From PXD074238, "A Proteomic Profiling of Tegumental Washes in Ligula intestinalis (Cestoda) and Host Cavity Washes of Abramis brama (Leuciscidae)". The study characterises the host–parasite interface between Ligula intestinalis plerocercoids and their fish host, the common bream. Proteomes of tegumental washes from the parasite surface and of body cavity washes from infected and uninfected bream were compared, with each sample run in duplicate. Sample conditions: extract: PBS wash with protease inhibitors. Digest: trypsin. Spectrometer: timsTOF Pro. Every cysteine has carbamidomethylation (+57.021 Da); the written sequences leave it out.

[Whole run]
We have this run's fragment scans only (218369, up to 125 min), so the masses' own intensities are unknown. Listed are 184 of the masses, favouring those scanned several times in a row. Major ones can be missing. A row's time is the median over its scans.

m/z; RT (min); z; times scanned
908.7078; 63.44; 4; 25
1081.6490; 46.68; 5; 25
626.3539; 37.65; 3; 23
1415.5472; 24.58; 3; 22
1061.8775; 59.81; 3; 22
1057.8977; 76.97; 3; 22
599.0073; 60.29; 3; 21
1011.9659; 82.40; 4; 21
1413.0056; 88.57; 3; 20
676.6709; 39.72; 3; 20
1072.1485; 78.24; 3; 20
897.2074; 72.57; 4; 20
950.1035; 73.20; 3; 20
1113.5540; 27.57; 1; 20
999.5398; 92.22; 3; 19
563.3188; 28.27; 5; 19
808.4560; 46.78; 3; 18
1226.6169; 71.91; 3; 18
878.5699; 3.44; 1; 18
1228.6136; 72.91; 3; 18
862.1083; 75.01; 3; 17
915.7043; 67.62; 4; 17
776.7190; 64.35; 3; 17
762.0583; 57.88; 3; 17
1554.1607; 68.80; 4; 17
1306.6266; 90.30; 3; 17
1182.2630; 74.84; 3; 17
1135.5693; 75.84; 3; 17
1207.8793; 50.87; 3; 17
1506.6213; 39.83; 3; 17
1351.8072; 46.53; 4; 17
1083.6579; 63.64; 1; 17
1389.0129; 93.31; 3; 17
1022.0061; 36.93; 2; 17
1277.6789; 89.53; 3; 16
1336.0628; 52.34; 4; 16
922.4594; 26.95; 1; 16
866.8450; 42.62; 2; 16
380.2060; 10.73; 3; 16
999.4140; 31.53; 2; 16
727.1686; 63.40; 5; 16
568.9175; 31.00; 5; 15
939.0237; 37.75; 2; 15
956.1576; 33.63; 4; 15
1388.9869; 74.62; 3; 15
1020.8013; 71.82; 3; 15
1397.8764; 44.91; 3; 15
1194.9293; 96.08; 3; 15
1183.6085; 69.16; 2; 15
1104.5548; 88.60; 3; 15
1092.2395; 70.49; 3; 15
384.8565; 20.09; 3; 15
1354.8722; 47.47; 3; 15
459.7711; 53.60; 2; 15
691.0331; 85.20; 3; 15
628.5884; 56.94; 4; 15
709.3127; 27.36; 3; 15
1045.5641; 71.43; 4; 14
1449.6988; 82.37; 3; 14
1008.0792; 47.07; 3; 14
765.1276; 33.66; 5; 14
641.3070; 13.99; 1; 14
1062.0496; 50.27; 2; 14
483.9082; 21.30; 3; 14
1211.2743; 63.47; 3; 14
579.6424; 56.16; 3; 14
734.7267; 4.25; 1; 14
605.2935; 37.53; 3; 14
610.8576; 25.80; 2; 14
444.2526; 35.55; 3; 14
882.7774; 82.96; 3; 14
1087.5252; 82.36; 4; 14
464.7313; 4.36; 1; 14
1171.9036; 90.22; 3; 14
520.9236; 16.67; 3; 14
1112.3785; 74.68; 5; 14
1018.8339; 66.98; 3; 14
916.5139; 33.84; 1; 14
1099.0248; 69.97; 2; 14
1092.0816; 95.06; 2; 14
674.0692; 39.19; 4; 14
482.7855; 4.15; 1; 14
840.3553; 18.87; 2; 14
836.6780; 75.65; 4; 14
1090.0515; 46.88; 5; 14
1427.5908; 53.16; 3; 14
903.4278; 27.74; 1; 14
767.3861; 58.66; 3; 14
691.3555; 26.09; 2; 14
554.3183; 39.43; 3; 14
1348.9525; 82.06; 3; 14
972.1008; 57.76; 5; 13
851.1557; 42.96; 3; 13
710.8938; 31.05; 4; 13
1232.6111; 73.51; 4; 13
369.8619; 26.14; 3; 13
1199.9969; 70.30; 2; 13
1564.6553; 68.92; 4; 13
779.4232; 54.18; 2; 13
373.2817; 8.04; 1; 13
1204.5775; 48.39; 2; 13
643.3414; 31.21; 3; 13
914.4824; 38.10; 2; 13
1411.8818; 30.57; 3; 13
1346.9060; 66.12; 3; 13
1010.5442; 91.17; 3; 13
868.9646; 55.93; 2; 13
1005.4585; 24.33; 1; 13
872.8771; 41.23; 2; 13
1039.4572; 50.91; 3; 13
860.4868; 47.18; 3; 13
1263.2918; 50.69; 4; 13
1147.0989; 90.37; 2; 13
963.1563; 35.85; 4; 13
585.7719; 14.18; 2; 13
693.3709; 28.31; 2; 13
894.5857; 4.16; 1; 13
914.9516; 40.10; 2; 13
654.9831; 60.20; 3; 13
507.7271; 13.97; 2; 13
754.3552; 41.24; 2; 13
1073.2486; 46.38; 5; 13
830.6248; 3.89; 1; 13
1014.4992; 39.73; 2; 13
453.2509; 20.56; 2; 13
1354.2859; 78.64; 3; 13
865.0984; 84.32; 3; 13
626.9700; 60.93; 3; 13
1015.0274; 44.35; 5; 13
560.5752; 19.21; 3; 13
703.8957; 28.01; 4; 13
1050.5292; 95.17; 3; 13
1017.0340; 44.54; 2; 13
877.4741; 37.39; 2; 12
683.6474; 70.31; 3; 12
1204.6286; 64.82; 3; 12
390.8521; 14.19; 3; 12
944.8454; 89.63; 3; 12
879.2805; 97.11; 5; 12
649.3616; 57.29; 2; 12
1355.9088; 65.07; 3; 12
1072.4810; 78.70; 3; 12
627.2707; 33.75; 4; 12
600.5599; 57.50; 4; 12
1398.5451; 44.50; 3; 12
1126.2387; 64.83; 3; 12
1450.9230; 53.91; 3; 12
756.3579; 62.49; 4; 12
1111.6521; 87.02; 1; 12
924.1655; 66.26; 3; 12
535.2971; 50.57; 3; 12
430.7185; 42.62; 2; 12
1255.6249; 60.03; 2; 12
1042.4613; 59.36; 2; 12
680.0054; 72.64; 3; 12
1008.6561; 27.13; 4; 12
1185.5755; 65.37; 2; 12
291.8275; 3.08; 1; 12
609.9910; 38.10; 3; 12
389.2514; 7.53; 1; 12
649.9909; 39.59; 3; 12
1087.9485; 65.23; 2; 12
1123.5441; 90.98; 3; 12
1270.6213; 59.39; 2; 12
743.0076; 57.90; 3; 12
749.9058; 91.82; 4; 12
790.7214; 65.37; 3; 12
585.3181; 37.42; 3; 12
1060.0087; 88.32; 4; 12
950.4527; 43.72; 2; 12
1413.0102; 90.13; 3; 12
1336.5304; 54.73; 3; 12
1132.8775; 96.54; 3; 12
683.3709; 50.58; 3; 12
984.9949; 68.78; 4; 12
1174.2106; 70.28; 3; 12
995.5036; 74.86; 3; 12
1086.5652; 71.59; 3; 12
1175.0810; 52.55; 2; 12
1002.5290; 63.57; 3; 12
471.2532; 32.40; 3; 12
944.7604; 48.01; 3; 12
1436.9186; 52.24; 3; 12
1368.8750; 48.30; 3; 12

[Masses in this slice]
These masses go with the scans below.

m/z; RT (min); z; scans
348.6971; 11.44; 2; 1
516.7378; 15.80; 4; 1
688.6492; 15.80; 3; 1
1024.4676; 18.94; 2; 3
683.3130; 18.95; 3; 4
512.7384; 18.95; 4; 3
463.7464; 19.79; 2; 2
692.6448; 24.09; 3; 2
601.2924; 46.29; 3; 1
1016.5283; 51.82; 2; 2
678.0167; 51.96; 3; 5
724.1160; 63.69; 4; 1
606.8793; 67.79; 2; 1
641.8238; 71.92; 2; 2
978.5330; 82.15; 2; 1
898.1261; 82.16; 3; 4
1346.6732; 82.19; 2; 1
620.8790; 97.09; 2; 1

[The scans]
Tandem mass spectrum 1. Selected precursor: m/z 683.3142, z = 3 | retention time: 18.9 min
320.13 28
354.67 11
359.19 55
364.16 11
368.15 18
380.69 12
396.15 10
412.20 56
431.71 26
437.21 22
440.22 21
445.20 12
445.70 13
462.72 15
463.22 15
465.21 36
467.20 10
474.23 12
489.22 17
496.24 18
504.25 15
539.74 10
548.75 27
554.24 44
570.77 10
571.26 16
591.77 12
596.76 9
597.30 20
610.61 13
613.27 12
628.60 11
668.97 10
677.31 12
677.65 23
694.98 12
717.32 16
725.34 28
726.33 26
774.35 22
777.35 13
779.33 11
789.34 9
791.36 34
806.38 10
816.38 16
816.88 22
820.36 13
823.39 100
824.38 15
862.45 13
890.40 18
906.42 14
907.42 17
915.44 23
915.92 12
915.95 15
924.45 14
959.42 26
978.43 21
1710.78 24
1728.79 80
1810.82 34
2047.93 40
Call: SMTPHQHASFTPETHPDK, probability 99%
Peak identities: 823.39 [y7], 1728.79 [y15], 412.20 [y7++], 359.19 [y3], 554.24 [b5], 2047.93 [precursor], 465.21 [internal PETH], 320.13 [b3], 959.42 [b9-H2O], 726.33 [y6], 1710.78 [y15-H2O], 915.44 [y16++], 677.65 [precursor-NH3+++], 816.88 [y14++ 13C], 597.30 [y5], 368.15 [internal ETH], 890.40 [b8], 496.24 [y4], 907.42 [y8-NH3], 489.22 [b9++], 816.38 [y14++], 571.26 [y10-NH3++], 717.32 [b13-H2O++], 462.72 [y8++], 924.45 [y8], 906.42 [y8-H2O], 445.70 [b8++], 677.31 [precursor-H2O+++], 613.27 [b11++], 354.67 [y6-H2O++], 806.38 [y7-NH3], 570.77 [y10-H2O++]

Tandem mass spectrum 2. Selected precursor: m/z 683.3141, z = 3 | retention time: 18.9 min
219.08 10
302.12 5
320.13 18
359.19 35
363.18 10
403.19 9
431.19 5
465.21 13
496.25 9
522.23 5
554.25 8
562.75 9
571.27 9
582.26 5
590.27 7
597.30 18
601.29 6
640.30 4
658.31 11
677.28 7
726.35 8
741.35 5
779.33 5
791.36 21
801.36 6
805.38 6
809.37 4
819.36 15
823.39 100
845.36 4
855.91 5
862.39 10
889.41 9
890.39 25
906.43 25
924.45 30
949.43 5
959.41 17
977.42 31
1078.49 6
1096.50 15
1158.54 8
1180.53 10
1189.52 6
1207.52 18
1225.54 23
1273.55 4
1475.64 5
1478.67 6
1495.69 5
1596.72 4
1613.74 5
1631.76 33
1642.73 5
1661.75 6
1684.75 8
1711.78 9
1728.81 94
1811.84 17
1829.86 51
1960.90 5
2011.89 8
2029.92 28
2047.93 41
The same precursor as scan 1 and at about the same time. The peaks in common include scan 1's b8, y3, y4, y5, y6, y7, y8 and y15.
Call: SMTPHQHASFTPETHPDK, probability 99%
Peak identities: 823.39 [y7], 1728.81 [y15], 1829.86 [y16], 2047.93 [precursor], 359.19 [y3], 1631.76 [y14], 977.42 [b9], 924.45 [y8], 890.39 [b8], 906.43 [y8-H2O], 1225.54 [b11], 791.36 [a7], 1207.52 [b11-H2O], 597.30 [y5], 320.13 [b3], 959.41 [b9-H2O], 1811.84 [y16-H2O], 819.36 [b7], 465.21 [internal PETH], 658.31 [internal PHQHAS], 862.39 [a8], 219.08 [b2], 403.19 [internal HQH], 562.75 [b10++], 1711.78 [y15-NH3], 571.27 [y10-NH3++], 496.25 [y4], 554.25 [b5], 726.35 [y6], 1158.54 [y10], 801.36 [b7-H2O], 805.38 [y7-H2O], 1613.74 [y14-H2O], 1960.90 [y17], 949.43 [a9], 302.12 [b3-H2O], 855.91 [y15-H2O++]

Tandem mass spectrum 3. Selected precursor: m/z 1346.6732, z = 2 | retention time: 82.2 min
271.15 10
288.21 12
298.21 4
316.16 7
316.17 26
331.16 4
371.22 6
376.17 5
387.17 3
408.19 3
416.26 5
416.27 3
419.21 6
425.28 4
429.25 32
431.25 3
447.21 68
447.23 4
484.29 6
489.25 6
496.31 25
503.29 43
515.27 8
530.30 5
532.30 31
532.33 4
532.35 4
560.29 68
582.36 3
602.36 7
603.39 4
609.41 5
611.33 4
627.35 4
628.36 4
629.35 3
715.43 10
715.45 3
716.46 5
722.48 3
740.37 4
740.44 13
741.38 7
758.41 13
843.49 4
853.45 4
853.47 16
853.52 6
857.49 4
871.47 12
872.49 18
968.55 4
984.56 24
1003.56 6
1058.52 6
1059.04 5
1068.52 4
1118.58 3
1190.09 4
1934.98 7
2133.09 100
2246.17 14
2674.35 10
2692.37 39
Call: ALMMLPTIIADNAGYDSAELVSQLR, probability 90%
Peak identities: 2133.09 [y20], 560.29 [b5], 447.21 [b4], 503.29 [y4], 2692.37 [precursor], 532.30 [a5], 316.17 [b3], 496.31 [internal PTIIA], 984.56 [b9], 853.47 [b8-H2O], 2246.17 [y21], 758.41 [b7], 288.21 [y2], 871.47 [b8], 602.36 [y5], 1934.98 [y18], 419.21 [a4], 1058.52 [y20-NH3++], 489.25 [internal LMML], 416.26 [y3], 376.17 [internal LMM], 298.21 [internal IIA], 425.28 [internal LPTI], 843.49 [a8], 740.37 [b7-H2O], 715.45 [y6]

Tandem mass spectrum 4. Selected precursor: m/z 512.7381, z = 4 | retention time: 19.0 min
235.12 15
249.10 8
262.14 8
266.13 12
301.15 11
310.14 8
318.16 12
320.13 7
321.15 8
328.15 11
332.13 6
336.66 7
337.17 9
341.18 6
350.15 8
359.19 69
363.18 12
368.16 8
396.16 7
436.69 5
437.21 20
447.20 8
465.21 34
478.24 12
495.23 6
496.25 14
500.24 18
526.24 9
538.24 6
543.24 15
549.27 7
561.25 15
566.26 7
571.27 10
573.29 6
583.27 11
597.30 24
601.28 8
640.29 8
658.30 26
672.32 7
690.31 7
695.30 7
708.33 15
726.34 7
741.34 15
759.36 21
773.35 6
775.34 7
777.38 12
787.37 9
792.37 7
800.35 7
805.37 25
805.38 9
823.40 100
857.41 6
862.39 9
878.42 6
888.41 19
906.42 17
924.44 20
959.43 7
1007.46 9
The same neutral mass as scan 1, in a different charge state and at about the same time. Shared peaks include that scan's b3, y3, y4, y5, y6, y7 and y8.
Call: SMTPHQHASFTPETHPDK, probability 90%
Peak identities: 823.40 [y7], 359.19 [y3], 465.21 [internal PETH], 658.30 [internal PHQHAS], 597.30 [y5], 924.44 [y8], 500.24 [internal PHQH], 906.42 [y8-H2O], 708.33 [y6-H2O], 496.25 [y4], 478.24 [y4-H2O], 363.18 [internal PHQ], 328.15 [internal TPE], 571.27 [y10-NH3++], 805.38 [y7-H2O], 337.17 [internal QHA], 350.15 [internal HPD], 368.16 [internal ETH], 262.14 [y2], 310.14 [internal TPE-H2O], 959.43 [b9-H2O], 320.13 [b3], 726.34 [y6], 341.18 [y3-H2O], 436.69 [b8-H2O++]

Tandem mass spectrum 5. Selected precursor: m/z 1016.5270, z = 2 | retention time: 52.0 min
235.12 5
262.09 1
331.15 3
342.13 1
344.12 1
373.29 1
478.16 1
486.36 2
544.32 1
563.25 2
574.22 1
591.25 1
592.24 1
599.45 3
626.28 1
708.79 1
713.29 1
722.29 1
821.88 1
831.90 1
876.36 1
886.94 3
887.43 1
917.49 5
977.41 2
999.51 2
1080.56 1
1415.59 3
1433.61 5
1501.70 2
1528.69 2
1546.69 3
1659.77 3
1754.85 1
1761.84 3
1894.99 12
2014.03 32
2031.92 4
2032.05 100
Call: no confident match

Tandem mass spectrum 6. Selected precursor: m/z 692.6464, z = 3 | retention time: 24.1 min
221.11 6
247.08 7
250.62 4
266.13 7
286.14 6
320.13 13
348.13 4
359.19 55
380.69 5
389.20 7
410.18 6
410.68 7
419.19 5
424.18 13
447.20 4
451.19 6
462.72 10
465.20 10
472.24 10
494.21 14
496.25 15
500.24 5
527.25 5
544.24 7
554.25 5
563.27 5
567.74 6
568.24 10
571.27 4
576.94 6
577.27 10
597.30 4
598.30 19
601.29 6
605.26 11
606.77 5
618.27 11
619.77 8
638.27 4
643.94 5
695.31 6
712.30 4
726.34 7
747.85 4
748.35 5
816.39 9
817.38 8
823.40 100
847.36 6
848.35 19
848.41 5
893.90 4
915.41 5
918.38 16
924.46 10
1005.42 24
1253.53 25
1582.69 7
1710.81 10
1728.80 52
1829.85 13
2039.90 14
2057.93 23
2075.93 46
Relative to scan 4, the neutral mass is about 27.99 Da heavier. Shared peaks include scan 4's y3, y4, y5, y6, y7 and y8. Shifted by that mass: that scan's b3 to 348.13.
Call: [Formyl]-SMTPHQHASFTPETHPDK, probability 80%
Peak identities: 823.40 [y7], 359.19 [y3], 1728.80 [y15], 2075.93 [precursor], 1253.53 [b11], 1005.42 [b9], 918.38 [b8], 496.25 [y4], 494.21 [b9-H2O++], 424.18 [b7++], 320.13 [a3], 1829.85 [y16], 618.27 [b11-H2O++], 1710.81 [y15-H2O], 577.27 [y15+++ 13C], 462.72 [y8++], 924.46 [y8], 568.24 [b10-NH3++], 816.39 [y14++], 247.08 [b2], 726.34 [y6], 576.94 [y15+++], 847.36 [b7], 567.74 [b10-H2O++], 451.19 [b8-NH3++], 748.35 [y13++ 13C], 606.77 [y11-NH3++], 527.25 [y9-H2O++], 747.85 [y13++], 348.13 [b3], 571.27 [y10-NH3++], 597.30 [y5]

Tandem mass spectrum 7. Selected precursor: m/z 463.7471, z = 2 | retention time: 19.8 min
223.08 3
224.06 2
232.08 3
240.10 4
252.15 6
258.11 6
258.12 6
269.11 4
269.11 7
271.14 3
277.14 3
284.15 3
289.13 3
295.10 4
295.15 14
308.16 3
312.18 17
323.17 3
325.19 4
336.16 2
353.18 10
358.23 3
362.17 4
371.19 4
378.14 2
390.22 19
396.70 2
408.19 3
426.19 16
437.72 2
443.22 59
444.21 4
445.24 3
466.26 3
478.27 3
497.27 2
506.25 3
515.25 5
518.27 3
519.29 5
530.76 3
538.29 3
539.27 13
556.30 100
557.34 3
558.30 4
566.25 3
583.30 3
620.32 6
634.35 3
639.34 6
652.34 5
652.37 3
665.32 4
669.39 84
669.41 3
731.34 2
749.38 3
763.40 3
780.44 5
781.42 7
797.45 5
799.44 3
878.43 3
Call: EQILMHR, probability 95%
Peak identities: 556.30 [y4], 669.39 [y5], 443.22 [y3], 312.18 [y2], 426.19 [y3-NH3], 295.15 [y2-NH3], 539.27 [y4-NH3], 353.18 [b3-H2O], 258.11 [b2], 797.45 [y6], 240.10 [b2-H2O], 269.11 [internal MH], 371.19 [b3], 652.37 [y5-NH3], 538.29 [y4-H2O], 466.26 [b4-H2O]

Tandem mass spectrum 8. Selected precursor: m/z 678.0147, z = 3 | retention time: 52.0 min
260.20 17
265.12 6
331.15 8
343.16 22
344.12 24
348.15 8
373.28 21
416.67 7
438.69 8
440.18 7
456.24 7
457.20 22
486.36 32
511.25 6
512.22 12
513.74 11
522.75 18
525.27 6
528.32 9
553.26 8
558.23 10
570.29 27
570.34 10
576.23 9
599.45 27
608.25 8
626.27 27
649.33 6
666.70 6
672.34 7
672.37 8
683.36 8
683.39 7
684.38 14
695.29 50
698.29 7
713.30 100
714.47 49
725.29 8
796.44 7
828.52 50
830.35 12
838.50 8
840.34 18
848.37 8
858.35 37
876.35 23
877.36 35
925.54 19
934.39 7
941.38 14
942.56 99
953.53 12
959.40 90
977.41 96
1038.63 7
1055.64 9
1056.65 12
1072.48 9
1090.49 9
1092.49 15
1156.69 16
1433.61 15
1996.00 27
Call: no reliable match

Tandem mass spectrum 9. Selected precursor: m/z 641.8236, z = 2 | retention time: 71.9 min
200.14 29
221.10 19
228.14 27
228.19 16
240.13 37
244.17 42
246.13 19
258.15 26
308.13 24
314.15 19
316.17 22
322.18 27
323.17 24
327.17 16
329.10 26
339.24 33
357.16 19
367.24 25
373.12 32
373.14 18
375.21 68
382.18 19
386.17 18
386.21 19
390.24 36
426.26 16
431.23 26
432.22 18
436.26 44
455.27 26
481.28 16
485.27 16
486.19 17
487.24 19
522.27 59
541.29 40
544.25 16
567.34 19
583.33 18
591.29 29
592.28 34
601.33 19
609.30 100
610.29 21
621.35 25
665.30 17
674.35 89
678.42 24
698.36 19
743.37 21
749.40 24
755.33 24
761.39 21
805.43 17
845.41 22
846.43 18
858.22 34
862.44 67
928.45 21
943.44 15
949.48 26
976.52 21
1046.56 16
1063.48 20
Call: NIFFSPVGISMA, probability 99%
Peak identities: 609.30 [b5], 674.35 [y7], 375.21 [b3], 862.44 [b8], 522.27 [b4], 592.28 [b5-NH3], 200.14 [a2], 591.29 [b5-H2O], 228.14 [b2], 258.15 [internal GIS], 431.23 [internal FSPV], 367.24 [internal PVGI], 308.13 [y3], 845.41 [b8-NH3], 743.37 [y8-H2O], 761.39 [y8], 221.10 [y2], 805.43 [b7]

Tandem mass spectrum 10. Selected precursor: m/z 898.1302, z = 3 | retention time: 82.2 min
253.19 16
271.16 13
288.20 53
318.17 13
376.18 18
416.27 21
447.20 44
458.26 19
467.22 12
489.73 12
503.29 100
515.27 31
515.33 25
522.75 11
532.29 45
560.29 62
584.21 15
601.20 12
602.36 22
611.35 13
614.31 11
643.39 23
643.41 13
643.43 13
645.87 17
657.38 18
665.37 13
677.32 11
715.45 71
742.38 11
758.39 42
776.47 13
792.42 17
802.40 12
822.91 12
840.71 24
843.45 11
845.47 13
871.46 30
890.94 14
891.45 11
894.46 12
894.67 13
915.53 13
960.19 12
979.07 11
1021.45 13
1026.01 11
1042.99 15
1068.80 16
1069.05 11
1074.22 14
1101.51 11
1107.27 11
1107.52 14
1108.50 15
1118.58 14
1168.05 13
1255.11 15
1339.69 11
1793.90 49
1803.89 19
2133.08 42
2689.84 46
Same neutral mass as scan 3, in a different charge state and at about the same time. Recurring here: scan 3's b7, b8, y2, y3, y4, y5, y6 and y20.
Call: ALMMLPTIIADNAGYDSAELVSQLR, probability 90%
Peak identities: 503.29 [y4], 715.45 [y6], 560.29 [b5], 288.20 [y2], 532.29 [a5], 447.20 [b4], 2133.08 [y20], 758.39 [b7], 871.46 [b8], 602.36 [y5], 416.27 [y3], 1803.89 [y17-H2O], 458.26 [y8++], 915.53 [y8]

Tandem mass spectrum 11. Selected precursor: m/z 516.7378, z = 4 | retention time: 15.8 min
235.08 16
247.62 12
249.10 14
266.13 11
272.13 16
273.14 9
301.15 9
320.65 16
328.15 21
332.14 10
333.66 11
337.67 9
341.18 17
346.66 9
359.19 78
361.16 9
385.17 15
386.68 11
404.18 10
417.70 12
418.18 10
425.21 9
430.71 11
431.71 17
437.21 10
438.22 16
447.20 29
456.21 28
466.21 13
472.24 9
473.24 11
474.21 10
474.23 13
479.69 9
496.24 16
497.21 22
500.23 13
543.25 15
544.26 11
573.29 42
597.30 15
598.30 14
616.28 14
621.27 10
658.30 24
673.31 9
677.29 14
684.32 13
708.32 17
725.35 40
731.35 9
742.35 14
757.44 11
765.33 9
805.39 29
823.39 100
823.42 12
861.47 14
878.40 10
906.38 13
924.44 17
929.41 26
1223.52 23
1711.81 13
Against scan 4, the neutral mass is about 16.00 Da heavier. Recurring here: scan 4's y3, y4, y5, y7 and y8.
Call: SM[Oxidation]TPHQHASFTPETHPDK, probability 99%
Peak identities: 823.39 [y7], 359.19 [y3], 805.39 [y7-H2O], 456.21 [y12+++], 929.41 [b9-CH4SO], 658.30 [internal PHQHAS], 1223.52 [b11-H2O], 497.21 [b9++], 341.18 [y3-H2O], 924.44 [y8], 708.32 [y6-H2O], 496.24 [y4], 235.08 [b2], 597.30 [y5], 677.29 [internal PETHPD], 500.23 [internal PHQH], 906.38 [b8], 1711.81 [y15-NH3], 418.18 [b7++], 621.27 [b11++]

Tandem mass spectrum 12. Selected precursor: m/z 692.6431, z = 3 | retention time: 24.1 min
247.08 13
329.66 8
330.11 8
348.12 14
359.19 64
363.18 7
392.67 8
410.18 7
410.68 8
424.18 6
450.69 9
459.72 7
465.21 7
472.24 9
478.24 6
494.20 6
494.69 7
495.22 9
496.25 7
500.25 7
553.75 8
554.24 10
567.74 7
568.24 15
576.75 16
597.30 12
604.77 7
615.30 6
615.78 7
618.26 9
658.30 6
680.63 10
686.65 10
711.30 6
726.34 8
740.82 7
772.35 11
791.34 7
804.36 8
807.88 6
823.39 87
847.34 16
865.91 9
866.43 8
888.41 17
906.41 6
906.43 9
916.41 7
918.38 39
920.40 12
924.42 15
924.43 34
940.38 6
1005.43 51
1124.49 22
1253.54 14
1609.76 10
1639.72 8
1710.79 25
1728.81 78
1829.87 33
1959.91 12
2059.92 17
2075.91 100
Compared with scan 4, this peptide measures about 27.98 Da heavier. Recurring here: that scan's y3, y4, y5, y6, y7 and y8. Shifted by that mass: that scan's b3 to 348.12.
Call: [Formyl]-SMTPHQHASFTPETHPDK, probability 85%
Peak identities: 2075.91 [precursor], 823.39 [y7], 1728.81 [y15], 359.19 [y3], 1005.43 [b9], 918.38 [b8], 924.43 [y8], 1829.87 [y16], 1710.79 [y15-H2O], 847.34 [b7], 576.75 [b10++], 568.24 [b10-NH3++], 1253.54 [b11], 348.12 [b3], 247.08 [b2], 597.30 [y5], 686.65 [precursor-H2O+++], 450.69 [b8-H2O++], 618.26 [b11-H2O++], 906.43 [y8-H2O], 330.11 [b3-H2O], 726.34 [y6], 496.25 [y4], 567.74 [b10-H2O++], 363.18 [internal PHQ], 615.30 [y11++], 478.24 [y4-H2O], 424.18 [b7++], 494.20 [b9-H2O++], 807.88 [y14-NH3++], 658.30 [internal PHQHAS]

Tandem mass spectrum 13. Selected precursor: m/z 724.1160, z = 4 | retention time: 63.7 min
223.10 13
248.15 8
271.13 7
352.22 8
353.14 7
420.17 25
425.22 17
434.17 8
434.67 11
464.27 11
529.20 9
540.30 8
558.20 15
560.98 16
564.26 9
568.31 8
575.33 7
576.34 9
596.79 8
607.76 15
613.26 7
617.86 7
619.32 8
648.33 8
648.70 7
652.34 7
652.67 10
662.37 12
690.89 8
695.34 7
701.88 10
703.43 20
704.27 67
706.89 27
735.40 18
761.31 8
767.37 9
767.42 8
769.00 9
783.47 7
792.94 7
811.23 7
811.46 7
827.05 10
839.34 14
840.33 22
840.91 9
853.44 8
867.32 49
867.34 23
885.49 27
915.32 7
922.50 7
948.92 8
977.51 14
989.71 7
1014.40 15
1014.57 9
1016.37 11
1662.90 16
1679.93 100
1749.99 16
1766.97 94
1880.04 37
Call: VHCCFYFISPLGHGLKPLDVQFMK, probability 90%
Peak identities: 1679.93 [y15], 1766.97 [y16], 704.27 [b5], 867.32 [b6], 1880.04 [y17], 706.89 [y12++], 735.40 [y13++], 425.22 [y3], 1662.90 [y15-NH3], 1014.40 [b7], 607.76 [b9++], 977.51 [y8], 839.34 [a6], 767.37 [y6], 434.17 [b6++], 652.34 [y5], 575.33 [internal PLGHGL]

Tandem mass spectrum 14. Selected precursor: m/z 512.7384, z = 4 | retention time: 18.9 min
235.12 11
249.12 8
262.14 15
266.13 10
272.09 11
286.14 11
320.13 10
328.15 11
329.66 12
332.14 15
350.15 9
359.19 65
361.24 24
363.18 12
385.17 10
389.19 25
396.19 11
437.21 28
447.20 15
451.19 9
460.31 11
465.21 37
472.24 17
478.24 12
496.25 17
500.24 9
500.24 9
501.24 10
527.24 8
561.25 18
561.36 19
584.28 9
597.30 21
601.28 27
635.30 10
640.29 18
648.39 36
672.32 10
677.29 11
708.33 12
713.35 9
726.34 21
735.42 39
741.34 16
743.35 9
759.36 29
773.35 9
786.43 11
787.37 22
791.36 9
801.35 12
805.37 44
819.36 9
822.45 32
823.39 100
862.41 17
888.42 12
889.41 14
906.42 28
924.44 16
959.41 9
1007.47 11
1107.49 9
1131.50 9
Same precursor as scan 4 and at about the same time. Recurring here: that scan's b3, y2, y3, y4, y5, y6, y7 and y8.
Call: SMTPHQHASFTPETHPDK, probability 99%
Peak identities: 823.39 [y7], 359.19 [y3], 805.37 [y7-H2O], 465.21 [internal PETH], 906.42 [y8-H2O], 597.30 [y5], 726.34 [y6], 496.25 [y4], 924.44 [y8], 262.14 [y2], 478.24 [y4-H2O], 708.33 [y6-H2O], 801.35 [b7-H2O], 328.15 [internal TPE], 677.29 [internal PETHPD], 320.13 [b3], 959.41 [b9-H2O], 791.36 [a7], 350.15 [internal HPD], 1107.49 [b10-NH3], 500.24 [internal PHQH], 819.36 [b7], 527.24 [y9-H2O++]

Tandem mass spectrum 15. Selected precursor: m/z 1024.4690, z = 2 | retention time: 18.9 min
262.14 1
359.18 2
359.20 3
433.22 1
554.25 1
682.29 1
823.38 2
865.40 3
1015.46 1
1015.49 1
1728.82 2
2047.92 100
The same neutral mass as scan 4, at another charge and at about the same time. The peaks in common include that scan's y2, y3 and y7.
Call: SMTPHQHASFTPETHPDK, probability 90%
Peak identities: 2047.92 [precursor], 359.20 [y3], 823.38 [y7], 1728.82 [y15], 262.14 [y2], 1015.46 [precursor-H2O++], 554.25 [b5], 682.29 [b6]

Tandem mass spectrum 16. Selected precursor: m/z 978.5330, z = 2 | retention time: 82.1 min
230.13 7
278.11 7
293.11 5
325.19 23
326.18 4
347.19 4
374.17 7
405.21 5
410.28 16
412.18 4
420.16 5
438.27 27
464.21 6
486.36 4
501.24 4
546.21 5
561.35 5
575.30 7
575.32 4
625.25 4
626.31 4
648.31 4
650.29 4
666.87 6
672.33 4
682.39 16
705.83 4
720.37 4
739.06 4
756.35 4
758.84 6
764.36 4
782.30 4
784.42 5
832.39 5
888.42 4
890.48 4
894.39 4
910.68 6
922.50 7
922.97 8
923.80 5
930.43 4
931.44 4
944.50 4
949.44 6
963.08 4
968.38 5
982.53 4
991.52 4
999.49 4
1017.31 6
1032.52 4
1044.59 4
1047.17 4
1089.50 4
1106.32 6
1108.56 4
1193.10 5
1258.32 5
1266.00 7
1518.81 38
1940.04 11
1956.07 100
Call: LPNIPFETIQALDVVMR, probability 90%
Peak identities: 1956.07 [precursor], 1518.81 [y13], 438.27 [b4], 325.19 [b3], 682.39 [b6], 410.28 [a4], 374.17 [internal PFE], 1044.59 [y9]

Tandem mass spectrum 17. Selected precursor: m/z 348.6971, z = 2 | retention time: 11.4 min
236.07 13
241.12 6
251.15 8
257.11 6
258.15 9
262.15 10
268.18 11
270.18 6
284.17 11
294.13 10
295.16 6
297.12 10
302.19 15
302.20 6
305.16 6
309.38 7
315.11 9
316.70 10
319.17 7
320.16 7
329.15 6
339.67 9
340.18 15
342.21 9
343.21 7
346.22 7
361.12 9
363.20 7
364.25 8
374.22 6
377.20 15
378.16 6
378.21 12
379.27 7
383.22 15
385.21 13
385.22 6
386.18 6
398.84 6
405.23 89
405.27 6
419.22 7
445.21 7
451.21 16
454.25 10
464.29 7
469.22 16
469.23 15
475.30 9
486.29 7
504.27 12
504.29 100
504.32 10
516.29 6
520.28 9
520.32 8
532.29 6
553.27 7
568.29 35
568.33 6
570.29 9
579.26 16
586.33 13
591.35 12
Call: unknown

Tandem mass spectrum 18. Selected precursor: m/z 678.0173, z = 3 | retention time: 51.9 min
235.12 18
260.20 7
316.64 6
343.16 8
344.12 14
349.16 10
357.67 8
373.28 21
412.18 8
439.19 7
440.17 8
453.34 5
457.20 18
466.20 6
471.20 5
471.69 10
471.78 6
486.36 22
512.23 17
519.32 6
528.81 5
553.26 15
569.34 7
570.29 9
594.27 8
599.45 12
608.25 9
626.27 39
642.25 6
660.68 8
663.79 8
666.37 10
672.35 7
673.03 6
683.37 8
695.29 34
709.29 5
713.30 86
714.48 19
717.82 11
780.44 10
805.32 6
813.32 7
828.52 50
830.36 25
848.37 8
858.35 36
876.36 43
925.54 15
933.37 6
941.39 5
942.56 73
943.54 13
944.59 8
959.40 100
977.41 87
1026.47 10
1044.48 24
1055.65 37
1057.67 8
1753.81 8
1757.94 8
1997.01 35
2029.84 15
Call: unknown

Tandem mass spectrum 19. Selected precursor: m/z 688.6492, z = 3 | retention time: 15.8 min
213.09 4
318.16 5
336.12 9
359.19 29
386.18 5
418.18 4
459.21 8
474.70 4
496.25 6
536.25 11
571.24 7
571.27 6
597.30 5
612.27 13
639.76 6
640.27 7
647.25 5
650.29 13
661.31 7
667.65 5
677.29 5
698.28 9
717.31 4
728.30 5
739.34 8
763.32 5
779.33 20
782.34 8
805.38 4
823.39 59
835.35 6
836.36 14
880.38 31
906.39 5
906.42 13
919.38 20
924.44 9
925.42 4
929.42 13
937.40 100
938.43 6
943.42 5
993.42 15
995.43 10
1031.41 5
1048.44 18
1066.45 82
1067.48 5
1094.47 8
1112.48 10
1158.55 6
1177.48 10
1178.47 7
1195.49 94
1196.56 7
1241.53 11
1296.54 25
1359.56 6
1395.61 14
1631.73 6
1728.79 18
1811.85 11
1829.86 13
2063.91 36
The same neutral mass as scan 11, in a different charge state and at about the same time. The peaks in common include that scan's b7++, b8, y3, y4, y5, y7 and y8.
Call: SM[Oxidation]TPHQHASFTPETHPDK, probability 99%
Peak identities: 823.39 [y7], 2063.91 [precursor], 359.19 [y3], 1728.79 [y15], 993.42 [b9], 1829.86 [y16], 906.42 [y8-H2O], 929.42 [b9-CH4SO], 612.27 [b11-H2O++], 1811.85 [y16-H2O], 1241.53 [b11], 536.25 [y9++], 924.44 [y8], 336.12 [b3], 698.28 [b6], 739.34 [y13-NH3++], 1631.73 [y14], 496.25 [y4], 571.27 [y10-NH3++], 1158.55 [y10], 835.35 [b7], 597.30 [y5], 906.39 [b8], 805.38 [y7-H2O], 418.18 [b7++]

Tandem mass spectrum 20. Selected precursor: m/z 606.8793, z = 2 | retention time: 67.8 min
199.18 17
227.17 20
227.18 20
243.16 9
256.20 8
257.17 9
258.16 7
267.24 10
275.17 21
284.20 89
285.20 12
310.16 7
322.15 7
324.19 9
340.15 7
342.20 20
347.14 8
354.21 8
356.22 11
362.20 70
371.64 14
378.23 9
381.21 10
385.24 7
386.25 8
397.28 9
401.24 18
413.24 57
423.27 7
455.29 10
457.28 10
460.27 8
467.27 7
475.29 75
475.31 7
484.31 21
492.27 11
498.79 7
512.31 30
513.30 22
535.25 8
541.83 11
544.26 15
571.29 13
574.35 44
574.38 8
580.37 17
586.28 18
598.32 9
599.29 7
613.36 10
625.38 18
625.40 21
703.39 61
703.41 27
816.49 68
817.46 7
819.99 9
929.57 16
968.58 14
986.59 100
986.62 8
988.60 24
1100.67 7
Call: LIGLLEVLSQK, probability 99%
Peak identities: 986.59 [y9], 284.20 [b3], 475.29 [y4], 362.20 [y3], 816.49 [y7], 703.39 [y6], 413.24 [internal GLLE], 574.35 [y5], 275.17 [y2], 227.17 [b2], 342.20 [internal LEV], 929.57 [y8], 968.58 [y9-H2O], 541.83 [y10-NH3++], 356.22 [internal LLE], 455.29 [internal LLEV], 457.28 [y4-H2O], 397.28 [b4], 256.20 [a3]

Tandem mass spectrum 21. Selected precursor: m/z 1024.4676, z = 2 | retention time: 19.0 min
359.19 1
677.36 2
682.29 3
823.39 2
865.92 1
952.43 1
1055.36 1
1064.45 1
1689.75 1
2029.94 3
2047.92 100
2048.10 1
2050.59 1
Compared with scan 19, this peptide measures about 16.01 Da lighter. Recurring here: that scan's y3 and y7. Shifted by that mass: scan 19's b6 to 682.29.
Call: SMTPHQHASFTPETHPDK, probability 60%
Peak identities: 2047.92 [precursor], 682.29 [b6], 823.39 [y7], 359.19 [y3], 1689.75 [b15]

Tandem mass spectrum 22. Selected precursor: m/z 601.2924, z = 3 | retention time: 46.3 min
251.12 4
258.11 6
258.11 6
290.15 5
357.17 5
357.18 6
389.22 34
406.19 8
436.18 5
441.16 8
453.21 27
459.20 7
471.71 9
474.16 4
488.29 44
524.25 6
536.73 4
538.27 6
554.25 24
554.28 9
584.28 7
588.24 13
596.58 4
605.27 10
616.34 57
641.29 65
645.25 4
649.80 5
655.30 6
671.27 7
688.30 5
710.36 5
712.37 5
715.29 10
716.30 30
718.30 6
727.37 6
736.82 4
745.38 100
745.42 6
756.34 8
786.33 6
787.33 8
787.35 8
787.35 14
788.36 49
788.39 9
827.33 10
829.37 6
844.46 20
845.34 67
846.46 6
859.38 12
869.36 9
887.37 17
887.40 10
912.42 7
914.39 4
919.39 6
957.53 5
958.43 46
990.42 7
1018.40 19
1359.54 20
Call: GHYTEGAELVEQVVDR, probability 99%
Peak identities: 745.38 [y6], 845.34 [b8], 616.34 [y5], 958.43 [b9], 488.29 [y4], 389.22 [y3], 716.30 [b7], 844.46 [y7], 588.24 [b5], 827.33 [b8-H2O], 459.20 [b4], 258.11 [internal EQ], 727.37 [y6-H2O], 290.15 [y2], 957.53 [y8], 688.30 [a7], 645.25 [b6]

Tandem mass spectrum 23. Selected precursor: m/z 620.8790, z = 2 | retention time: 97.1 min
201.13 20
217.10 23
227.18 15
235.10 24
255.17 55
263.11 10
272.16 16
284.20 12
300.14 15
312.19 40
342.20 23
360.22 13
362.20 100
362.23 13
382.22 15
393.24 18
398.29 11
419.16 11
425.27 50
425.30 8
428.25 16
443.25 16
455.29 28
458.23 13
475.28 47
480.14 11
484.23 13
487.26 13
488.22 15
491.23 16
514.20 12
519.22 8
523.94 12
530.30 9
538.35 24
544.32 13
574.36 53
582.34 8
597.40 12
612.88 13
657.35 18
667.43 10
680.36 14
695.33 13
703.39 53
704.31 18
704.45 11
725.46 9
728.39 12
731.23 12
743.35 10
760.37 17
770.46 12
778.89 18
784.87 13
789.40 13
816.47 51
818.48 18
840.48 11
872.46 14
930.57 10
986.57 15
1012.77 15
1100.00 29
Against scan 20, this peptide measures about 28.00 Da heavier. Shared peaks include scan 20's y3, y5, y6 and y7. Shifted by that mass: scan 20's b2 to 255.17, b3 to 312.19, b4 to 425.27.
Call: [Formyl]-LIGLLEVLSQK, probability 90%
Peak identities: 362.20 [y3], 255.17 [b2], 574.36 [y5], 703.39 [y6], 816.47 [y7], 425.27 [b4], 312.19 [b3], 455.29 [internal LLEV], 538.35 [b5], 342.20 [internal LEV], 428.25 [internal VLSQ], 227.18 [a2], 284.20 [a3]

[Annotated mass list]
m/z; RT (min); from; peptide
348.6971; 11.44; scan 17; unknown
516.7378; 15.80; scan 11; SM[Oxidation]TPHQHASFTPETHPDK
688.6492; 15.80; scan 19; SM[Oxidation]TPHQHASFTPETHPDK
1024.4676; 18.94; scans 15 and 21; SMTPHQHASFTPETHPDK
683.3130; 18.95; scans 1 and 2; SMTPHQHASFTPETHPDK
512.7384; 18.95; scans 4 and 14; SMTPHQHASFTPETHPDK
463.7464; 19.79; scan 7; EQILMHR
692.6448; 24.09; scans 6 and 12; [Formyl]-SMTPHQHASFTPETHPDK
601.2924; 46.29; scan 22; GHYTEGAELVEQVVDR
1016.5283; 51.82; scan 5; unknown
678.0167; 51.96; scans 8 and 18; unknown
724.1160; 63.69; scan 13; VHCCFYFISPLGHGLKPLDVQFMK
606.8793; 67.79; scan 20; LIGLLEVLSQK
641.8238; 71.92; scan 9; NIFFSPVGISMA
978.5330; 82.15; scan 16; LPNIPFETIQALDVVMR
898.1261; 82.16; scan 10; ALMMLPTIIADNAGYDSAELVSQLR
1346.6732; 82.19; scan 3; ALMMLPTIIADNAGYDSAELVSQLR
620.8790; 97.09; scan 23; [Formyl]-LIGLLEVLSQK